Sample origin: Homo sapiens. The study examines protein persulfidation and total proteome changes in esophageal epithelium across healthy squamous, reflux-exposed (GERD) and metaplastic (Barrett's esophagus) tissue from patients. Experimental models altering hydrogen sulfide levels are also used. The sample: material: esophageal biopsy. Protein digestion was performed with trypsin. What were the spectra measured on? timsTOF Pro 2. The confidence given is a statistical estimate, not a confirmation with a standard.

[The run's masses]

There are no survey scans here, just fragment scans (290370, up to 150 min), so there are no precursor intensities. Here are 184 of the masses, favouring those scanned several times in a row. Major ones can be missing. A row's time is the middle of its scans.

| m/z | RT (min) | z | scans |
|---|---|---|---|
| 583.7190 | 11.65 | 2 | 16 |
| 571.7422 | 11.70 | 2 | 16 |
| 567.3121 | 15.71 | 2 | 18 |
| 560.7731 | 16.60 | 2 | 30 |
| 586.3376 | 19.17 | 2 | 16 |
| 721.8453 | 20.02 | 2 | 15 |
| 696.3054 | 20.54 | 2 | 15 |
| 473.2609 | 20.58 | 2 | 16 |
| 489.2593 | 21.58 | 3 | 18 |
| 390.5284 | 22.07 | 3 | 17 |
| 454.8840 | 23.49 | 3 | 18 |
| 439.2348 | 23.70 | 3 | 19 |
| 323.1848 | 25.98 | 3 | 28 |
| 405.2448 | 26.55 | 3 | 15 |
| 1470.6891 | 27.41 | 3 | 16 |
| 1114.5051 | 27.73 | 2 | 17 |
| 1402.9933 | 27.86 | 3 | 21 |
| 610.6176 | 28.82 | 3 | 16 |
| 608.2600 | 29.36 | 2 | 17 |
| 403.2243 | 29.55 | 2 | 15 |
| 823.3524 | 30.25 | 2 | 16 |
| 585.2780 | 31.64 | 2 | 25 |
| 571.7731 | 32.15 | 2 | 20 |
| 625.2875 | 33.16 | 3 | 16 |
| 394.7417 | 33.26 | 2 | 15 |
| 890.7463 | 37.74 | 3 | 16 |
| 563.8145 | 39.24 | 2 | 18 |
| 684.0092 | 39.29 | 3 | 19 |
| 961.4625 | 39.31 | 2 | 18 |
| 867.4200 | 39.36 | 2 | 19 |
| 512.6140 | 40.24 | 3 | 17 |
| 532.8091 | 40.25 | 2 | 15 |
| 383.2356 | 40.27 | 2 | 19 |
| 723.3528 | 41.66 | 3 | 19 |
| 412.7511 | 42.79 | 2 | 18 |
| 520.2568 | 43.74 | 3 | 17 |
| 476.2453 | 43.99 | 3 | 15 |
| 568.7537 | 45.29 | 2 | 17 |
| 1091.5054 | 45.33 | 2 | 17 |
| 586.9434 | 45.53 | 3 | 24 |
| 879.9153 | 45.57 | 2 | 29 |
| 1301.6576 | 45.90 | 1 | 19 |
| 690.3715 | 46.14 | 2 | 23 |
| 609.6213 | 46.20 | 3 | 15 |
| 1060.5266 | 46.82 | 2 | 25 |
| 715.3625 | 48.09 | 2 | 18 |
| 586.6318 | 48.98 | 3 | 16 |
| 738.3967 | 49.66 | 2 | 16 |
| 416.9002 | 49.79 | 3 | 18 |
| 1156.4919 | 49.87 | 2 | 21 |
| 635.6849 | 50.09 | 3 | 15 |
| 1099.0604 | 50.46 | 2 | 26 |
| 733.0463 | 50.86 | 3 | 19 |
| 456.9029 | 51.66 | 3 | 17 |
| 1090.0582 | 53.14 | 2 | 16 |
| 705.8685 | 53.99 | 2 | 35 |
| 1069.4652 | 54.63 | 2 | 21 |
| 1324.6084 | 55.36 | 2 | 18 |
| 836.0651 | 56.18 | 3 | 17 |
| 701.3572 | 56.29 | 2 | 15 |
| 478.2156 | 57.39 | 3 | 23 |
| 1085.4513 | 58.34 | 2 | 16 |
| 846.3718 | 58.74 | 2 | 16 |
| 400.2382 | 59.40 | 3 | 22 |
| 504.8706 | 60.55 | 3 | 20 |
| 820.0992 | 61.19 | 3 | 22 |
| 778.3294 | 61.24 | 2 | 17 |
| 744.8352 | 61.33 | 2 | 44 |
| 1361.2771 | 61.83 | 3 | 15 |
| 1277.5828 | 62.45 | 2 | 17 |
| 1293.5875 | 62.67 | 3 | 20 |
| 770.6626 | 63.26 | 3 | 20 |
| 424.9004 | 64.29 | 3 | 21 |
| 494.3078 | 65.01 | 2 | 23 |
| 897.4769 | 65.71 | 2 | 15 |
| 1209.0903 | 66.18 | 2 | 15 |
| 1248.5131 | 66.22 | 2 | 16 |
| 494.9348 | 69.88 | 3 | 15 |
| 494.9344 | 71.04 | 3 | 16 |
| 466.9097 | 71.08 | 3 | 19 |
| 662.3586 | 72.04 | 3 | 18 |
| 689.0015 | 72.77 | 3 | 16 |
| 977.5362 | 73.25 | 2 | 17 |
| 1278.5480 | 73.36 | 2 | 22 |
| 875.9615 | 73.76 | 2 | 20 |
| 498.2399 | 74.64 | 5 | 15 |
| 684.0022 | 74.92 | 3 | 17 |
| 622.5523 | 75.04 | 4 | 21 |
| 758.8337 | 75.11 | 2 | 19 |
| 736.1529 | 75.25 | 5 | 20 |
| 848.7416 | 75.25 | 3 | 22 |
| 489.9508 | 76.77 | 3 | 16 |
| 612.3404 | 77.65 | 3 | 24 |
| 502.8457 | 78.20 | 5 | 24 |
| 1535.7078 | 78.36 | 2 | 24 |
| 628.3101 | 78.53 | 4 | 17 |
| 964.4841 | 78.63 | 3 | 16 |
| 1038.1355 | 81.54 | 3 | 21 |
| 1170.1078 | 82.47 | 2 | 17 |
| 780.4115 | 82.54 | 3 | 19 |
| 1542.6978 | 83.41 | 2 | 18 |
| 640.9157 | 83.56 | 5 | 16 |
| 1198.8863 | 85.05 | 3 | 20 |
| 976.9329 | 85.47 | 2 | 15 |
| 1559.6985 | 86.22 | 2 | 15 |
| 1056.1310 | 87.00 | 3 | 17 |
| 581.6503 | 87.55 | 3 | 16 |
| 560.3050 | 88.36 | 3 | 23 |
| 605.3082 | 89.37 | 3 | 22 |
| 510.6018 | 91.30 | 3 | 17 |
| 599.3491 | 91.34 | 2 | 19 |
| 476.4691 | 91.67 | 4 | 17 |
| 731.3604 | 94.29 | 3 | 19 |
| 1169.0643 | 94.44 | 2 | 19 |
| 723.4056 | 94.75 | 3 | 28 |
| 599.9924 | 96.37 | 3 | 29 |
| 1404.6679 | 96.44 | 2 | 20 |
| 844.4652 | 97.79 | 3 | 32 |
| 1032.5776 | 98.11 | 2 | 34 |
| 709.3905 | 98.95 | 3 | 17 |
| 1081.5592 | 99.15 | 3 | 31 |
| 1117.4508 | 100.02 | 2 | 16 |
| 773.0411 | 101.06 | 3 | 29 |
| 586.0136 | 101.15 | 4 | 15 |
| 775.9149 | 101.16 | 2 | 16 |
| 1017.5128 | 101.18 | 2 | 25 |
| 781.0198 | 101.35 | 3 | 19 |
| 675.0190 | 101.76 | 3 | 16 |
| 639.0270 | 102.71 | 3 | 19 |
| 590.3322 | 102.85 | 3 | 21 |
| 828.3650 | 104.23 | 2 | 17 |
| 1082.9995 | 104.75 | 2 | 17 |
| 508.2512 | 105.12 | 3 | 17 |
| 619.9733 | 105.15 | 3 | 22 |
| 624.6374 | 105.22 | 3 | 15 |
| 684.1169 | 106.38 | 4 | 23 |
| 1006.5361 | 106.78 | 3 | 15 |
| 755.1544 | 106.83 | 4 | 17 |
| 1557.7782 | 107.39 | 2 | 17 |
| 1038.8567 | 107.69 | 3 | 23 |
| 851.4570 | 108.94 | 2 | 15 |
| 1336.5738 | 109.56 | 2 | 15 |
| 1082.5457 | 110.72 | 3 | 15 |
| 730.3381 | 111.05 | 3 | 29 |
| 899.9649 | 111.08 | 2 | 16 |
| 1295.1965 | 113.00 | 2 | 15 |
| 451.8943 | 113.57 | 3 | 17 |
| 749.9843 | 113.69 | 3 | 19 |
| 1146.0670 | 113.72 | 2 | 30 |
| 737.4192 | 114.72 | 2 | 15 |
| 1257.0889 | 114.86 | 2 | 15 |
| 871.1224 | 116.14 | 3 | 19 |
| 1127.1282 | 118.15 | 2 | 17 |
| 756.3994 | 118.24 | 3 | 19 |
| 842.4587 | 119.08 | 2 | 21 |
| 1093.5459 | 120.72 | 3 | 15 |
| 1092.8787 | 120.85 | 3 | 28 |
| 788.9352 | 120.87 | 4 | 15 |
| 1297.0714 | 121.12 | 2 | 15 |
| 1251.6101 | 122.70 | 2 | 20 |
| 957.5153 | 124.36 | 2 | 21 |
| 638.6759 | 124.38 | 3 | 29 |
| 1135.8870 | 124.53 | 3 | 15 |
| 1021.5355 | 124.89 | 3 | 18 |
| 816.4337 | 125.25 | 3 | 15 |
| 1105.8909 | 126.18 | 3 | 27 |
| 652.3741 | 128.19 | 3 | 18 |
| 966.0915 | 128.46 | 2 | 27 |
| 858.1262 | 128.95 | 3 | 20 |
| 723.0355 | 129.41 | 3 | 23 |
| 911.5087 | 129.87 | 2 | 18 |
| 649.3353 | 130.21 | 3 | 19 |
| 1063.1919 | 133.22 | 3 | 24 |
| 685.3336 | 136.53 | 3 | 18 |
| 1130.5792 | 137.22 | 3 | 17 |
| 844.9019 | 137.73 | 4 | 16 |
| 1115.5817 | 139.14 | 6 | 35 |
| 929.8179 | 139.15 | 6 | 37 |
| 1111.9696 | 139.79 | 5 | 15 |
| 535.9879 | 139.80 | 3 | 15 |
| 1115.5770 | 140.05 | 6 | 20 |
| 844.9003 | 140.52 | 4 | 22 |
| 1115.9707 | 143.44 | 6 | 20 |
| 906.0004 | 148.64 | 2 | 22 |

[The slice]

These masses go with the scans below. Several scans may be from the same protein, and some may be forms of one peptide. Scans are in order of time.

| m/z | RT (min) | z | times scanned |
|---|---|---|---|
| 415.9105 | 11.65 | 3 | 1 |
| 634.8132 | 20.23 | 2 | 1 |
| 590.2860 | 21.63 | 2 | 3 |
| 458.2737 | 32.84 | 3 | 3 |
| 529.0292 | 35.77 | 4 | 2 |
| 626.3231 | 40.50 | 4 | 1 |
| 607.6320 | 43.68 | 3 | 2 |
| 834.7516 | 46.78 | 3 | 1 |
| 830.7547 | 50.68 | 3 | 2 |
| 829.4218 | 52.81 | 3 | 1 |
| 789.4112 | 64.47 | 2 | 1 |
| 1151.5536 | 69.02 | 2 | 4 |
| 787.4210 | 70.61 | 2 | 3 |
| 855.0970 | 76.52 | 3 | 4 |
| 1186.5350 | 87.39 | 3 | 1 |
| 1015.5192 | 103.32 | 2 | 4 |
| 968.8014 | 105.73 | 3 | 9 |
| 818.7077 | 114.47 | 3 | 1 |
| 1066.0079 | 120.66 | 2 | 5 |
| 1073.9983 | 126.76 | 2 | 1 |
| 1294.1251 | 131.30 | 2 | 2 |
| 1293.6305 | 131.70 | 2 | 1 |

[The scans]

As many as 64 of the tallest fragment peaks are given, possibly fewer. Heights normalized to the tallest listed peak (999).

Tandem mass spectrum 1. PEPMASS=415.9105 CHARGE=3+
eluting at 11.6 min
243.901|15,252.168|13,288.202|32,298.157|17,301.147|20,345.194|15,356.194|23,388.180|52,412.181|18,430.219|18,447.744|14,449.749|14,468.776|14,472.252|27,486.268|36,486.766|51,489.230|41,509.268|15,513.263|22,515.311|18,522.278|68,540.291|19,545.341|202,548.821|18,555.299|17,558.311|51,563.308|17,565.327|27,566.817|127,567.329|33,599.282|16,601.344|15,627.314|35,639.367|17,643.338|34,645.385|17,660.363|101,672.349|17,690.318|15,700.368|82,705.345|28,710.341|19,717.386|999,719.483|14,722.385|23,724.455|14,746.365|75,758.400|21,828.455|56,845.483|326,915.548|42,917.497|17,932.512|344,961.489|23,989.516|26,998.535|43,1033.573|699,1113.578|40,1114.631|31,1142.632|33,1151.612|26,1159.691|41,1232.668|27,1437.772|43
ID: LVTSKGDKELR
Posterior probability: 0.99
Could also be: none found
From: Fibrinogen alpha chain (FGA, P02671)
Labelled peaks:
288.202 → y2
545.341 → y4
660.363 → y5
717.386 → y6
845.483 → y7
932.512 → y8
345.194 → y9+++
566.817 → y10++
643.338 → y5-NH3
700.368 → y6-NH3
828.455 → y7-NH3
558.311 → y10-NH3++
301.147 → int. KGD
388.180 → int. SKGD

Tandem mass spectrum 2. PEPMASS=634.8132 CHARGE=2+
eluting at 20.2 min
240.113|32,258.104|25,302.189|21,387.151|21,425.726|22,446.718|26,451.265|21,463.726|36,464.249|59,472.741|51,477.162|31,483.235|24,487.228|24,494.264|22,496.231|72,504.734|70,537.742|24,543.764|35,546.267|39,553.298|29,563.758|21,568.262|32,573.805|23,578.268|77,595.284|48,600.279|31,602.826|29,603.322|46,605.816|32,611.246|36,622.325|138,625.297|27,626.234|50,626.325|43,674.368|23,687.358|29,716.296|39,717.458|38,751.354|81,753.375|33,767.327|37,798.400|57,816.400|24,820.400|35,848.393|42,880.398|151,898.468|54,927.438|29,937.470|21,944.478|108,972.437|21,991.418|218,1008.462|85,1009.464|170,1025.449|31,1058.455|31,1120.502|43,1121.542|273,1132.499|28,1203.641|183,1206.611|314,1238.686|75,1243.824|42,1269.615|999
ID: FLQEEAEKM[Oxidation]K
Posterior probability: 0.99
Could also be: none found
From: Plectin (PLEC, Q15149)
Labelled peaks:
622.325 → y5
751.354 → y6
880.398 → y7
1008.462 → y8
504.734 → y8++
1121.542 → y9
687.358 → y6-CH4SO
816.400 → y7-CH4SO
991.418 → y8-NH3
496.231 → y8-NH3++

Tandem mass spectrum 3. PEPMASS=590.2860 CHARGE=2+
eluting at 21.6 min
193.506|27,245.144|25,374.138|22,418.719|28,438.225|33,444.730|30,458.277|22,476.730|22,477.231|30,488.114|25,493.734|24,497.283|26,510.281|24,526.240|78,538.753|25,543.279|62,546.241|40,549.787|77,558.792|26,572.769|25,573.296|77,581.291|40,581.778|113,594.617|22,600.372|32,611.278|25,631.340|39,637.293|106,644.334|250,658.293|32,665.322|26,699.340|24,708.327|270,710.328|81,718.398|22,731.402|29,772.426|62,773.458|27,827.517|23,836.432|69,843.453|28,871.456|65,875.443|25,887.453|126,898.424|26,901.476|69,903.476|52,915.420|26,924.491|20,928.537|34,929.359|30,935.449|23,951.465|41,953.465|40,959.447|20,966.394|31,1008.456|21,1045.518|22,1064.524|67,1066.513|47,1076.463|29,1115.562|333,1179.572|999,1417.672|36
ID: DLDKADSM[Oxidation]IR
Posterior probability: 0.99
Could also be: none found
From: Plectin (PLEC, Q15149)
Labelled peaks:
637.293 → y5
708.327 → y6
836.432 → y7
418.719 → y7++
951.465 → y8
1064.524 → y9
543.279 → b5
658.293 → b6
573.296 → y5-CH4SO
644.334 → y6-CH4SO
772.426 → y7-CH4SO
887.453 → y8-CH4SO
581.291 → precursor-H2O++
581.778 → precursor-NH3++
1179.572 → precursor

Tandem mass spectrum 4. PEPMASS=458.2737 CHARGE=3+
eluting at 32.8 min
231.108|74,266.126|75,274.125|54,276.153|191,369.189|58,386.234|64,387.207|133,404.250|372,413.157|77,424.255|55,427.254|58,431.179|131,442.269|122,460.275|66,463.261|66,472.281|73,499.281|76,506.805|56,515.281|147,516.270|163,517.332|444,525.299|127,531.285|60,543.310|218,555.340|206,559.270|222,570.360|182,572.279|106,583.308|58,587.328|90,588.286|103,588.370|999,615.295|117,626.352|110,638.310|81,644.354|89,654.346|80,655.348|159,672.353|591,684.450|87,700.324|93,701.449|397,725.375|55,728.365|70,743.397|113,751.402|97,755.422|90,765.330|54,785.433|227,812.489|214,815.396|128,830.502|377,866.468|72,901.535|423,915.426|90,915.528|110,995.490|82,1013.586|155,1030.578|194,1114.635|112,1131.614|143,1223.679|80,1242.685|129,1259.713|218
ID: LKTEAEIALKEK
Posterior probability: 0.99
Could also be: none found
From: Plectin (PLEC, Q15149)
Labelled peaks:
276.153 → y2
404.250 → y3
517.332 → y4
588.370 → y5
701.449 → y6
830.502 → y7
901.535 → y8
1030.578 → y9
1131.614 → y10
1259.713 → y11
472.281 → b4
543.310 → b5
672.353 → b6
785.433 → b7
386.234 → y3-H2O
570.360 → y5-H2O
812.489 → y7-H2O
442.269 → y8-H2O++
1242.685 → y11-NH3
525.299 → b5-H2O
654.346 → b6-H2O
644.354 → a6
427.254 → int. EIAL

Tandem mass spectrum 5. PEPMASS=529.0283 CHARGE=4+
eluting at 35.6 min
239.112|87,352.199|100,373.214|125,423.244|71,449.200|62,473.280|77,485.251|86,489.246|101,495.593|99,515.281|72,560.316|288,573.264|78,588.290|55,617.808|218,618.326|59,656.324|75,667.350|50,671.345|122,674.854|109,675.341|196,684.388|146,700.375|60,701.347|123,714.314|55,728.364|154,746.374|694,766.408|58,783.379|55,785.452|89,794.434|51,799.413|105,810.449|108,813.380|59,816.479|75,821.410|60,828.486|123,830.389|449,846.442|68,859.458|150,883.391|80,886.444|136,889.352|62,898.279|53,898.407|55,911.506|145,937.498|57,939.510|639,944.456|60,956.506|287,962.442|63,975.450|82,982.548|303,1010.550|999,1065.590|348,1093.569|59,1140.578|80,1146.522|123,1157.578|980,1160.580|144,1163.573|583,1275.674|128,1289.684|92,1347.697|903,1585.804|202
ID: RRQEQIQAM[Oxidation]PLADSQAVR
Posterior probability: 0.90
Could also be: none found
From: Plectin (PLEC, Q15149)
Labelled peaks:
473.280 → y4
560.316 → y5
675.341 → y6
746.374 → y7
859.458 → y8
956.506 → y9
939.510 → b7
1010.550 → b8
1157.578 → b9
728.364 → y7-H2O
794.434 → b6-NH3
911.506 → a7
982.548 → a8

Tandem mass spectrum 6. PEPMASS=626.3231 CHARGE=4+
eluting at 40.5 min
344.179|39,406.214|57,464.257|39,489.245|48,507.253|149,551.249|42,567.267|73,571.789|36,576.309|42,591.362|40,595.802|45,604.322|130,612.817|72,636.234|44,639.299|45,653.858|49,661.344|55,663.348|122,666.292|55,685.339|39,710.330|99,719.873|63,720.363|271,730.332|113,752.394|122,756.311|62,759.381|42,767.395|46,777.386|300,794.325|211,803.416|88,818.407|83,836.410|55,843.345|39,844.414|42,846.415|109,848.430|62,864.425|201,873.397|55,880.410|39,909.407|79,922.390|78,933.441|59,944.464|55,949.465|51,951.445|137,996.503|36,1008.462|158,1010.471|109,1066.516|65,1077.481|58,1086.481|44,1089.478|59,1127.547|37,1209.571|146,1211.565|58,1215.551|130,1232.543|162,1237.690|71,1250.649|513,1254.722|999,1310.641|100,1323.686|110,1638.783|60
ID: KTPVKEPNSENVDISSGGGVTGW[Oxidation]K
Posterior probability: 0.40
Could also be: none found
From: Ras-related protein Rab-10 (RAB10, P61026), if the peptide is right
Labelled peaks:
406.214 → y3
507.253 → y4
663.348 → y6
720.363 → y7
777.386 → y8
864.425 → y9
951.445 → y10
612.817 → b11++
1323.686 → b12
719.873 → b13++
489.245 → y4-H2O
759.381 → y8-H2O
846.415 → y9-H2O
933.441 → y10-H2O
767.395 → b14-H2O++

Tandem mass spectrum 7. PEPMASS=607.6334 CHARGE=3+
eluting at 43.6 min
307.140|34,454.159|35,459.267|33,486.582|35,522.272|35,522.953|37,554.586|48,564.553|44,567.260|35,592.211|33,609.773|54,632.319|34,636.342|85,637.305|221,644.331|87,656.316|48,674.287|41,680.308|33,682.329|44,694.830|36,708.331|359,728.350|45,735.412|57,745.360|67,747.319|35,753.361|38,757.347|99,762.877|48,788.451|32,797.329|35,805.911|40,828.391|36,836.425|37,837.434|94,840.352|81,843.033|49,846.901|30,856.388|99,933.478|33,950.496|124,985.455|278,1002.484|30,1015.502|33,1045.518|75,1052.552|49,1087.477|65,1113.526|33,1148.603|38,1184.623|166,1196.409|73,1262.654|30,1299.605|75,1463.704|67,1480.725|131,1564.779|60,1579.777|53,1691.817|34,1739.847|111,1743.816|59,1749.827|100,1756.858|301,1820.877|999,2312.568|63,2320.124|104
Against scan 3, this peptide measures about 641.32 Da heavier. The peaks in common include scan 3's y5, y6 and y7. Shifted by that mass: scan 3's b6 to 1299.605 (b12 here).
ID: AGEVERDLDKADSM[Oxidation]IR
Posterior probability: 0.90
Could also be: none found
From: Plectin (PLEC, Q15149)
Labelled peaks:
522.272 → y4
637.305 → y5
708.331 → y6
836.425 → y7
846.901 → y14++
1749.827 → y15
757.347 → b7
985.455 → b9
1299.605 → b12
644.331 → y6-CH4SO
1820.877 → precursor
Further peaks fit a co-eluting peptide: NQVAM[Oxidation]NPTNTVFDAKR, 3+, precursor 607.97. Ions: y5 636.342, b6 674.287, y6 735.412, y8 950.496, b10 1087.477, y10 1148.603, y14 1579.777

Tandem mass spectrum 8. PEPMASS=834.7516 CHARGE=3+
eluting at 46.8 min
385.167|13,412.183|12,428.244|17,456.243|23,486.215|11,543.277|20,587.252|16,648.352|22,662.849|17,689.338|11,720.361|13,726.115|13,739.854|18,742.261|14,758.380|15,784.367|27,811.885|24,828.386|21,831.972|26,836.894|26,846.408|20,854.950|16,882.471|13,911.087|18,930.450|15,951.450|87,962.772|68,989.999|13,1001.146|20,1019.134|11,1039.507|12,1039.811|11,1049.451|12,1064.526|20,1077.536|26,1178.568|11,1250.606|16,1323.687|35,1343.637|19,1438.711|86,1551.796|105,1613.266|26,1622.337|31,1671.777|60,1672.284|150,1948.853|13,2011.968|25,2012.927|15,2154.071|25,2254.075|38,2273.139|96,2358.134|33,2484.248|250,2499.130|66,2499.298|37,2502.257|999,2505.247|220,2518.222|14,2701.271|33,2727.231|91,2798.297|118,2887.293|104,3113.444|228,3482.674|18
ID: KTPVKEPNSENVDISSGGGVTGW[Oxidation]K
Posterior probability: 0.40
Could also be: none found
From: Ras-related protein Rab-10 (RAB10, P61026), if the peptide is right
Labelled peaks:
720.361 → y7
951.450 → y10
1064.526 → y11
1323.687 → b12
1438.711 → b13
1551.796 → b14
2154.071 → b22
1077.536 → b22++
1178.568 → b23++
846.408 → y9-H2O
989.999 → b20-NH3++

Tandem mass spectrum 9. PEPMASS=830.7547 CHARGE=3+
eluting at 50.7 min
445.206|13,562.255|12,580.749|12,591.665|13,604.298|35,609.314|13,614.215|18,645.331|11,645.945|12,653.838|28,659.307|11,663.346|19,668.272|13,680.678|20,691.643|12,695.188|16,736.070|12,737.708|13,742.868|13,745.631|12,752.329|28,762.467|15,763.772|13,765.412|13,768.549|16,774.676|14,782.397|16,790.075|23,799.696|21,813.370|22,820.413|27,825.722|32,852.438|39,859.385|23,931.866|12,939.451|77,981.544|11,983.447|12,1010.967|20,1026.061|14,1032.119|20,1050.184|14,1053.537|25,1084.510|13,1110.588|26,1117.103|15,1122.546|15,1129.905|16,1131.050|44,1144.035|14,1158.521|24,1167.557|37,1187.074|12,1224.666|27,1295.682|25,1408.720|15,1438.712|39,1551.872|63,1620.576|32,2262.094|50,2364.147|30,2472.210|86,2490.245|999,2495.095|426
ID: KTPVKEPNSENVDISSGGGVTGW[Trp->Kynurenin]K
Posterior probability: 0.25
Could also be: none found
From: Ras-related protein Rab-10 (RAB10, P61026), if the peptide is right
Labelled peaks:
852.438 → y9
939.451 → y10
1167.557 → y12
1131.050 → y22++
981.544 → b9
1110.588 → b10
1438.712 → b13
1122.546 → y22-NH3++
604.298 → b11-NH3++
653.838 → b12-NH3++
2490.245 → precursor

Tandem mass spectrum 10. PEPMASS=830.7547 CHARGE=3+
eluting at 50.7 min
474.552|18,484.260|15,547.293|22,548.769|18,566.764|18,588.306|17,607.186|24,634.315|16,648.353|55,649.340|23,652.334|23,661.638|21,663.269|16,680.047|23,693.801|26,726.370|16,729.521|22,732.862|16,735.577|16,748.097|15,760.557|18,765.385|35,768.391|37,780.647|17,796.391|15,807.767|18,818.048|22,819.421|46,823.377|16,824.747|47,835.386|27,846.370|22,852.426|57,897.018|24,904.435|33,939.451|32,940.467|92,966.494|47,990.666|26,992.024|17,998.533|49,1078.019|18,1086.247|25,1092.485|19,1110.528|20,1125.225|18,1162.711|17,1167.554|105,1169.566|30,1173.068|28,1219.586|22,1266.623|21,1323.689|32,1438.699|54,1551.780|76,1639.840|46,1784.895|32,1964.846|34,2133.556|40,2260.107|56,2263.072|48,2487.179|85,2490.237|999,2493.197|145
ID: KTPVKEPNSENVDISSGGGVTGW[Trp->Kynurenin]K
Posterior probability: 0.35
Could also be: none found
From: Ras-related protein Rab-10 (RAB10, P61026), if the peptide is right
Labelled peaks:
765.385 → y8
852.426 → y9
939.451 → y10
1167.554 → y12
1266.623 → y13
904.435 → y18++
1323.689 → b12
1438.699 → b13
1551.780 → b14
634.315 → y6-NH3
835.386 → y9-NH3
1173.068 → y23-NH3++
940.467 → b19-NH3++
824.747 → precursor-H2O+++
2490.237 → precursor

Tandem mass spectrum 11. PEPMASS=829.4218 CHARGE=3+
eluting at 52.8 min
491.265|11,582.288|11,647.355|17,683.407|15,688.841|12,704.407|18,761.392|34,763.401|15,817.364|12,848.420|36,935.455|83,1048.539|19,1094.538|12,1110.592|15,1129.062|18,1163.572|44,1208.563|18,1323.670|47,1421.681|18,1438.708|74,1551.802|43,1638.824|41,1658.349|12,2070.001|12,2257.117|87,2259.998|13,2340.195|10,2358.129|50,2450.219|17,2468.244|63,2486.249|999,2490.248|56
ID: KTPVKEPNSENVDISSGGGVTGWK
Posterior probability: 0.90
Could also be: none found
From: Ras-related protein Rab-10 (RAB10, P61026)
Labelled peaks:
491.265 → y4
647.355 → y6
761.392 → y8
848.420 → y9
935.455 → y10
1048.539 → y11
1163.572 → y12
582.288 → y12++
688.841 → y14++
2257.117 → y22
1129.062 → y22++
2358.129 → y23
683.407 → b6
1110.592 → b10
1323.670 → b12
1438.708 → b13
1551.802 → b14
1638.824 → b15
1421.681 → b13-NH3
2486.249 → precursor

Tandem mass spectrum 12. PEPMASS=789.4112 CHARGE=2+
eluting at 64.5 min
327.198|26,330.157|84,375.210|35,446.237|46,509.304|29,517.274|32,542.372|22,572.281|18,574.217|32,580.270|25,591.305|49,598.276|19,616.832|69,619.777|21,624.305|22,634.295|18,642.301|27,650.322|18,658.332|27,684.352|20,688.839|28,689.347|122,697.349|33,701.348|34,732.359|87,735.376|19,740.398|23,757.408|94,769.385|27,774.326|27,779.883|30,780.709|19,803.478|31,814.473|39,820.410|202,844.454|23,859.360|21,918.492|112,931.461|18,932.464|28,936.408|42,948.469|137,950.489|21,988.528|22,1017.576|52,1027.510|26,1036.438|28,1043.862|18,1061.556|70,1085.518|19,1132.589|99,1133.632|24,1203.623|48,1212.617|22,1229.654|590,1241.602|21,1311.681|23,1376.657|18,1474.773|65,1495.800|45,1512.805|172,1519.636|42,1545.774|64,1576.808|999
ID: AIW[Trp->Kynurenin]AALQTQTSNAAK
Posterior probability: 0.90
Could also be: none found
From: UDP-glucose:glycoprotein glucosyltransferase 1 (UGGT1, Q9NYU2)
Labelled peaks:
591.305 → y6
820.410 → y8
948.469 → y9
1061.556 → y10
1132.589 → y11
1203.623 → y12
697.349 → y13++
446.237 → b4
517.274 → b5
701.348 → y7-H2O
688.839 → y13-NH3++
740.398 → b7-H2O

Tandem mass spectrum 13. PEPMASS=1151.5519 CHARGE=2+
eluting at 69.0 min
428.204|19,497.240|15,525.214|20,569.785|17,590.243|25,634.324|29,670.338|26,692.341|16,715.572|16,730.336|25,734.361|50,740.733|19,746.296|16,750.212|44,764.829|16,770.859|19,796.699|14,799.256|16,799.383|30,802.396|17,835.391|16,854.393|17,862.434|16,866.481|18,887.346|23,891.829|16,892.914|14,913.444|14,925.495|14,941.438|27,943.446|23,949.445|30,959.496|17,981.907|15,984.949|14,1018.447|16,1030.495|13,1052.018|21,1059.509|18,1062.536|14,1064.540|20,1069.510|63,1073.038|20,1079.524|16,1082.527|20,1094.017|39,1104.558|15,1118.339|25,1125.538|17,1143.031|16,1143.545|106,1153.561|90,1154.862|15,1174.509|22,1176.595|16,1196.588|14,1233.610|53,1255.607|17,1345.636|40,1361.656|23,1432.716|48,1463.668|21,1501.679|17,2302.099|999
ID: ALENELEAAQGNLSQTTQEQK
Posterior probability: 0.99
Could also be: none found
From: Cingulin-like protein 1 (CGNL1, Q0VF96)
Labelled peaks:
734.361 → y6
862.434 → y7
949.445 → y8
1062.536 → y9
1176.595 → y10
1233.610 → y11
1361.656 → y12
1432.716 → y13
1059.509 → y19++
670.338 → b6
799.383 → b7
1069.510 → b10
1143.031 → precursor-NH3++
2302.099 → precursor

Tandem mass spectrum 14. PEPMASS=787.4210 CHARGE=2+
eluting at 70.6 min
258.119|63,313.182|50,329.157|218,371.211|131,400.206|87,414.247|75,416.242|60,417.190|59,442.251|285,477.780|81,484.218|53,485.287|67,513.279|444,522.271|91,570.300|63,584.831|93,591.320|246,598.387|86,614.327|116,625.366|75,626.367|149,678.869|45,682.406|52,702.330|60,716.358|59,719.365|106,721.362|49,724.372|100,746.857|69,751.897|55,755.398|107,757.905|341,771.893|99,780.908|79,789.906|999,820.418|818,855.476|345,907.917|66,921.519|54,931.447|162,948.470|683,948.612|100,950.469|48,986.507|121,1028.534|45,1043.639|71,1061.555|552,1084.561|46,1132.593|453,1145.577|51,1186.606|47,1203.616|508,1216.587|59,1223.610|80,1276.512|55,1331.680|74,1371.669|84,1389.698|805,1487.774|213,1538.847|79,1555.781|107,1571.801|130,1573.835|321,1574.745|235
Relative to scan 12, the neutral mass is about 3.98 Da lighter. Shared peaks include that scan's y8, y9, y10, y11 and y12. Moved by the same mass: that scan's b4 to 442.251.
ID: AIWAALQTQTSNAAK
Posterior probability: 0.99
Could also be: none found
From: UDP-glucose:glycoprotein glucosyltransferase 1 (UGGT1, Q9NYU2)
Labelled peaks:
591.320 → y6
719.365 → y7
820.418 → y8
948.470 → y9
1061.555 → y10
1132.593 → y11
1203.616 → y12
1389.698 → y13
751.897 → y14++
371.211 → b3
442.251 → b4
513.279 → b5
626.367 → b6
855.476 → b8
1084.561 → b10
702.330 → y7-NH3
931.447 → y9-NH3
522.271 → y10-H2O++
1186.606 → y12-NH3
414.247 → a4
485.287 → a5
1573.835 → precursor
329.157 → int. WAA

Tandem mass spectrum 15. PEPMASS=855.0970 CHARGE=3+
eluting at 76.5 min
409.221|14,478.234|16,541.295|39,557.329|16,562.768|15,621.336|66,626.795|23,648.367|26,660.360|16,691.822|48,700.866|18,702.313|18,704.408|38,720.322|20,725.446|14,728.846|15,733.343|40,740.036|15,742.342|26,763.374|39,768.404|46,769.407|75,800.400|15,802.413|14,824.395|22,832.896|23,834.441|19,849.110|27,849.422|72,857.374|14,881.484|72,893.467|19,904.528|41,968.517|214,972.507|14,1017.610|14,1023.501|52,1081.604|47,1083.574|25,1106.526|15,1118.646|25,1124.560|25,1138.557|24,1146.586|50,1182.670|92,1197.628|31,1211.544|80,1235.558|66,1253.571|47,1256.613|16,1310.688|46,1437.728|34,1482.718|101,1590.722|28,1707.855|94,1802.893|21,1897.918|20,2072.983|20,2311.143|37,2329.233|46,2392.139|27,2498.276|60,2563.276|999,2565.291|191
ID: AVTGYRDPYTEQTISLFQAM[Oxidation]KK
Posterior probability: 0.99
Could also be: none found
From: Plectin (PLEC, Q15149)
Labelled peaks:
621.336 → y5
768.404 → y6
881.484 → y7
968.517 → y8
1081.604 → y9
1182.670 → y10
1310.688 → y11
1146.586 → y19++
763.374 → b7
1023.501 → b9
562.768 → b10++
1253.571 → b11
704.408 → y6-CH4SO
1017.610 → y9-CH4SO
1118.646 → y10-CH4SO
1897.918 → y16-H2O
1106.526 → b10-H2O
1235.558 → b11-H2O
733.343 → b13-NH3++
832.896 → b15-H2O++
849.110 → precursor-H2O+++
849.422 → precursor-NH3+++
2563.276 → precursor
720.322 → int. PYTEQT

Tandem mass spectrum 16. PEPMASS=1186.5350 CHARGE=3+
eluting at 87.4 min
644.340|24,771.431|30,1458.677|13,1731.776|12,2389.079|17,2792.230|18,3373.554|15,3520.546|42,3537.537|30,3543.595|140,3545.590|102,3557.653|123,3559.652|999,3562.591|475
ID: not identified

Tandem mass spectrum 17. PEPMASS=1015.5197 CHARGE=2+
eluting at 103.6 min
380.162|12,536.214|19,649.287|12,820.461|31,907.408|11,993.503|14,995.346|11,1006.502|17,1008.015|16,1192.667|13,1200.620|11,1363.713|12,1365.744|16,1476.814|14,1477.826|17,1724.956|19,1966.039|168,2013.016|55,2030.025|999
ID: MSSTFIGNSTAIQELFKR
Posterior probability: 0.55
Could also be: M[Oxidation]SATFIGNSTAIQELFKR (0.25); M[Oxidation]ASTFIGNSTAIQELFKR (0.05)
From: Tubulin beta-3 chain (TUBB3, Q13509), if the peptide is right
Labelled peaks under the best match:
820.461 → y6
1192.667 → y10
1363.713 → y12
1476.814 → y13
1724.956 → y15
536.214 → b5-H2O
907.408 → b9-H2O
1006.502 → precursor-H2O++
2030.025 → precursor
1477.826 → y13 iso1

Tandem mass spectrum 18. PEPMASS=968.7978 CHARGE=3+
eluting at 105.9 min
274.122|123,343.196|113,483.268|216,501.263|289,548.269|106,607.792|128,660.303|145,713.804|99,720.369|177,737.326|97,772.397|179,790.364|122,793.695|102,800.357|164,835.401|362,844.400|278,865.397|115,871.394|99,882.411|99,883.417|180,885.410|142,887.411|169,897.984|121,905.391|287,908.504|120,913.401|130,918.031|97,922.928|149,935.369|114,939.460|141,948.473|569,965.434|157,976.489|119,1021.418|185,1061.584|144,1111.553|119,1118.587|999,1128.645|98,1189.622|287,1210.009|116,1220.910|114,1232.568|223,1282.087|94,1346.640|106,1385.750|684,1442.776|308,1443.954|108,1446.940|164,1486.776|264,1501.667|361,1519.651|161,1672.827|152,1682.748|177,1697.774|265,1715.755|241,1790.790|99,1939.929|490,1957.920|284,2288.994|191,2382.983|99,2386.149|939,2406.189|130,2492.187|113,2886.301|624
ID: TQLASW[Oxidation]SDPTEETGPVAGILDTETLEK
Posterior probability: 0.40
Could also be: none found
From: Plectin (PLEC, Q15149), if the peptide is right
Labelled peaks:
720.369 → y6
835.401 → y7
948.473 → y8
1061.584 → y9
1118.587 → y10
1189.622 → y11
1385.750 → y13
1442.776 → y14
772.397 → y15++
1672.827 → y16
343.196 → b3
501.263 → b5
790.364 → b7
905.391 → b8
1519.651 → b14
1715.755 → b16
2386.149 → y22-H2O
1501.667 → b14-H2O
1697.774 → b16-H2O
1939.929 → b19-NH3

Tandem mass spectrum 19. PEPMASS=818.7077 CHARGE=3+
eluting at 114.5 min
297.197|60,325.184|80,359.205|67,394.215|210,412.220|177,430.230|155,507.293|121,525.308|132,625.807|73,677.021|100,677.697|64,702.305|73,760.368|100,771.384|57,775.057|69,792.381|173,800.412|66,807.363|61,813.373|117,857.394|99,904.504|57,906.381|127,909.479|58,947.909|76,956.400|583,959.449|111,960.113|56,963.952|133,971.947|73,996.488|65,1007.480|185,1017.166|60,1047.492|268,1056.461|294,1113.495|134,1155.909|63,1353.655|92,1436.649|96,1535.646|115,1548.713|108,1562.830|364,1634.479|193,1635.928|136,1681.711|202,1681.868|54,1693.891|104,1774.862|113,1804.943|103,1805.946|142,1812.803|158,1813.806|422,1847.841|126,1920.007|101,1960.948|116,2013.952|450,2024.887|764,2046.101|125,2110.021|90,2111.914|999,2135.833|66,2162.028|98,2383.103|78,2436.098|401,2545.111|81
ID: AGTLSITEFADM[Oxidation]LSGNAGGFRS[Phospho]R
Posterior probability: 0.70
Could also be: AGTLSITEFADM[Oxidation]LS[Phospho]GNAGGFRSR (0.15)
From: Plectin (PLEC, Q15149)
Labelled peaks under the best match:
702.305 → y5
1681.711 → y15
956.400 → y17++
2024.887 → y18
2111.914 → y19
1056.461 → y19++
430.230 → b5
625.807 → y12-H3PO4++
1813.806 → y17-H3PO4
963.952 → y18-H3PO4++
2013.952 → y19-H3PO4
1007.480 → y19-H3PO4++
325.184 → b4-H2O
412.220 → b5-H2O
525.308 → b6-H2O

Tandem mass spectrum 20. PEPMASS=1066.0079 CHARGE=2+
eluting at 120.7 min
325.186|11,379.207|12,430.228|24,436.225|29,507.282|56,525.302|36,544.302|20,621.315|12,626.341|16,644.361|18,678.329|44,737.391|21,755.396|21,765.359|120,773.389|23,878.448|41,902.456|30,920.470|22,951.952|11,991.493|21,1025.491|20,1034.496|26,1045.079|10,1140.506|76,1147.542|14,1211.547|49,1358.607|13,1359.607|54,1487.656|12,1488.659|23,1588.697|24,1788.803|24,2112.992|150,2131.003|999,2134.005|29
ID: AGTLSITEFADM[Oxidation]LSGNAGGFR
Posterior probability: 0.99
Could also be: none found
From: Plectin (PLEC, Q15149)
Labelled peaks:
379.207 → y3
436.225 → y4
621.315 → y6
678.329 → y7
765.359 → y8
878.448 → y9
1025.491 → y10
1140.506 → y11
1211.547 → y12
1358.607 → y13
1487.656 → y14
1588.697 → y15
1788.803 → y17
430.228 → b5
644.361 → b7
773.389 → b8
920.470 → b9
991.493 → b10
1147.542 → y12-CH4SO
325.186 → b4-H2O
525.302 → b6-H2O
626.341 → b7-H2O
755.396 → b8-H2O
902.456 → b9-H2O
2131.003 → precursor

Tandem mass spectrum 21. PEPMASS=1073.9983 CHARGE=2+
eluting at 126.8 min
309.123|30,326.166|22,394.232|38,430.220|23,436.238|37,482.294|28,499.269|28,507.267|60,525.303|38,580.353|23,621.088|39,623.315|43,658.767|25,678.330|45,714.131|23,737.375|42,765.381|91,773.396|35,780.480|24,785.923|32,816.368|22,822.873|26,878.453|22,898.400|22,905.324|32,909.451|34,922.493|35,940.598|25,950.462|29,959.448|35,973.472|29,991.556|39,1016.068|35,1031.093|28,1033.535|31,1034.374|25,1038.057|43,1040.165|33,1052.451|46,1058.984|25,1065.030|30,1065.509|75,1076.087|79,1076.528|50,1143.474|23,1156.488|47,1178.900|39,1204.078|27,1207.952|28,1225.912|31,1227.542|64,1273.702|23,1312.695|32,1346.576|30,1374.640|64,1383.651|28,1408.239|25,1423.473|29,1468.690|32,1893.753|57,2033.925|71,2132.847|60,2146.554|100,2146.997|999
ID: AGTLSITEFADM[Dioxidation]LSGNAGGFR
Posterior probability: 0.40
Could also be: none found
From: Plectin (PLEC, Q15149), if the peptide is right
Labelled peaks:
436.238 → y4
507.267 → y5
678.330 → y7
878.453 → y9
1156.488 → y11
1227.542 → y12
959.448 → y18++
773.396 → b8
950.462 → y18-H2O++
525.303 → b6-H2O
1065.509 → precursor-NH3++
2146.997 → precursor

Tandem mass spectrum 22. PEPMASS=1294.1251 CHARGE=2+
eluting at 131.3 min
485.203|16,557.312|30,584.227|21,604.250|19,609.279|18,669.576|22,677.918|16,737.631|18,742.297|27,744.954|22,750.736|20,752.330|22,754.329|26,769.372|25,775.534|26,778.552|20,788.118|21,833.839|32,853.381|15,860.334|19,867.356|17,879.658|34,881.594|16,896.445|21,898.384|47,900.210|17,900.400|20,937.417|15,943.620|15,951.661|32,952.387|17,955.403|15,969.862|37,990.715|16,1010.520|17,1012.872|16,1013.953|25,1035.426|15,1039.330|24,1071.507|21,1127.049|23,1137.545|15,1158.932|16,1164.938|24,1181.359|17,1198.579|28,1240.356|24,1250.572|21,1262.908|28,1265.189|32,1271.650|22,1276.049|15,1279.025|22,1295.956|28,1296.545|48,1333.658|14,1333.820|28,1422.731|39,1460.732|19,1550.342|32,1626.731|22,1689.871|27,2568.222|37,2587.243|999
ID: GYYEQTGVGPLPVVLFN[Deamidated]GM[Oxidation]PFER
Posterior probability: 0.80
Could also be: GYYEQTGVGPLPVVLFN[Deamidated]GMP[Oxidation]FER (0.05)
From: UDP-glucose:glycoprotein glucosyltransferase 1 (UGGT1, Q9NYU2)
Labelled peaks under the best match:
752.330 → y6
867.356 → y7
1689.871 → y15
742.297 → b6
898.384 → b8
955.403 → b9
1460.732 → b14
1035.426 → b10-NH3
2587.243 → precursor

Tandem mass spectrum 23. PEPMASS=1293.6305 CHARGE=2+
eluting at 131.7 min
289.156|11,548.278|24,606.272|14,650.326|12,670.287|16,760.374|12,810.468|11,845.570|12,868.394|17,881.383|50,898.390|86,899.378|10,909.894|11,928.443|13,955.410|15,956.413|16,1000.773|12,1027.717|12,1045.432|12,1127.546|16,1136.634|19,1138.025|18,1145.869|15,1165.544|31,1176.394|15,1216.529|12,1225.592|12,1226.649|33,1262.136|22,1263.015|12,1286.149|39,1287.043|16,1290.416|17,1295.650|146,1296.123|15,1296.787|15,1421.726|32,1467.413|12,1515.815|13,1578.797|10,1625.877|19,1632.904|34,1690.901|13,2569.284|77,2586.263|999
ID: GYYEQTGVGPLPVVLFNGM[Oxidation]PFER
Posterior probability: 0.60
Could also be: none found
From: UDP-glucose:glycoprotein glucosyltransferase 1 (UGGT1, Q9NYU2), if the peptide is right
Labelled peaks:
548.278 → y4
1225.592 → y10
1421.726 → y12
898.390 → b8
955.410 → b9
1165.544 → b11
2586.263 → precursor
956.413 → b9 iso1

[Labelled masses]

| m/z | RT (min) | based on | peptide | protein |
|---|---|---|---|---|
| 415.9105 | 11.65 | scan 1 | LVTSKGDKELR | FGA |
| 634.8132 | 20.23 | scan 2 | FLQEEAEKM[Oxidation]K | PLEC |
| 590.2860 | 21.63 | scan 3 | DLDKADSM[Oxidation]IR | PLEC |
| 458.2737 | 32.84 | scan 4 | LKTEAEIALKEK | PLEC |
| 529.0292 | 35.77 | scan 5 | RRQEQIQAM[Oxidation]PLADSQAVR | PLEC |
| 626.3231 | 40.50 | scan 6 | KTPVKEPNSENVDISSGGGVTGW[Oxidation]K (only a guess) | RAB10, if the peptide is right |
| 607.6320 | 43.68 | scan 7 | AGEVERDLDKADSM[Oxidation]IR | PLEC |
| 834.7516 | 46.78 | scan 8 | KTPVKEPNSENVDISSGGGVTGW[Oxidation]K (only a guess) | RAB10, if the peptide is right |
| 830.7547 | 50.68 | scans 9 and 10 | KTPVKEPNSENVDISSGGGVTGW[Trp->Kynurenin]K (only a guess) | RAB10, if the peptide is right |
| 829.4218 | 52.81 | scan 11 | KTPVKEPNSENVDISSGGGVTGWK | RAB10 |
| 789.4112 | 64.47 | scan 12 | AIW[Trp->Kynurenin]AALQTQTSNAAK | UGGT1 |
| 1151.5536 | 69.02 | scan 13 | ALENELEAAQGNLSQTTQEQK | CGNL1 |
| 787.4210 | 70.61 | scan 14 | AIWAALQTQTSNAAK | UGGT1 |
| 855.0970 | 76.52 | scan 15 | AVTGYRDPYTEQTISLFQAM[Oxidation]KK | PLEC |
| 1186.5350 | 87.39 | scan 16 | unlabelled | - |
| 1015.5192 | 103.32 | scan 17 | MSSTFIGNSTAIQELFKR (uncertain) | TUBB3, if the peptide is right |
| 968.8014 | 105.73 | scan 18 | TQLASW[Oxidation]SDPTEETGPVAGILDTETLEK (only a guess) | PLEC, if the peptide is right |
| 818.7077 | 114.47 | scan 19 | AGTLSITEFADM[Oxidation]LSGNAGGFRS[Phospho]R (site uncertain) | PLEC |
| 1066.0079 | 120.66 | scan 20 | AGTLSITEFADM[Oxidation]LSGNAGGFR | PLEC |
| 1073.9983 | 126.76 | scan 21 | AGTLSITEFADM[Dioxidation]LSGNAGGFR (only a guess) | PLEC, if the peptide is right |
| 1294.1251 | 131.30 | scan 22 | GYYEQTGVGPLPVVLFN[Deamidated]GM[Oxidation]PFER (site uncertain) | UGGT1 |
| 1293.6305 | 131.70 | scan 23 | GYYEQTGVGPLPVVLFNGM[Oxidation]PFER (uncertain) | UGGT1, if the peptide is right |

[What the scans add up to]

- Scans 2, 3, 4, 5, 7, 15, 19 and 20: 8 peptides of Plectin (PLEC, Q15149). These scans cover residues 572-587, 1365-1382, 1985-1996, 2402-2411, 3904-3925 and 4361-4383 of its 4684 residues. Scans 18 and 21 may belong here too.
- Scans 12, 14 and 22: 2 peptides of UDP-glucose:glycoprotein glucosyltransferase 1 (UGGT1, Q9NYU2). These scans cover residues 621-643 and 813-827 of its 1555 residues. Scan 23 may belong here too.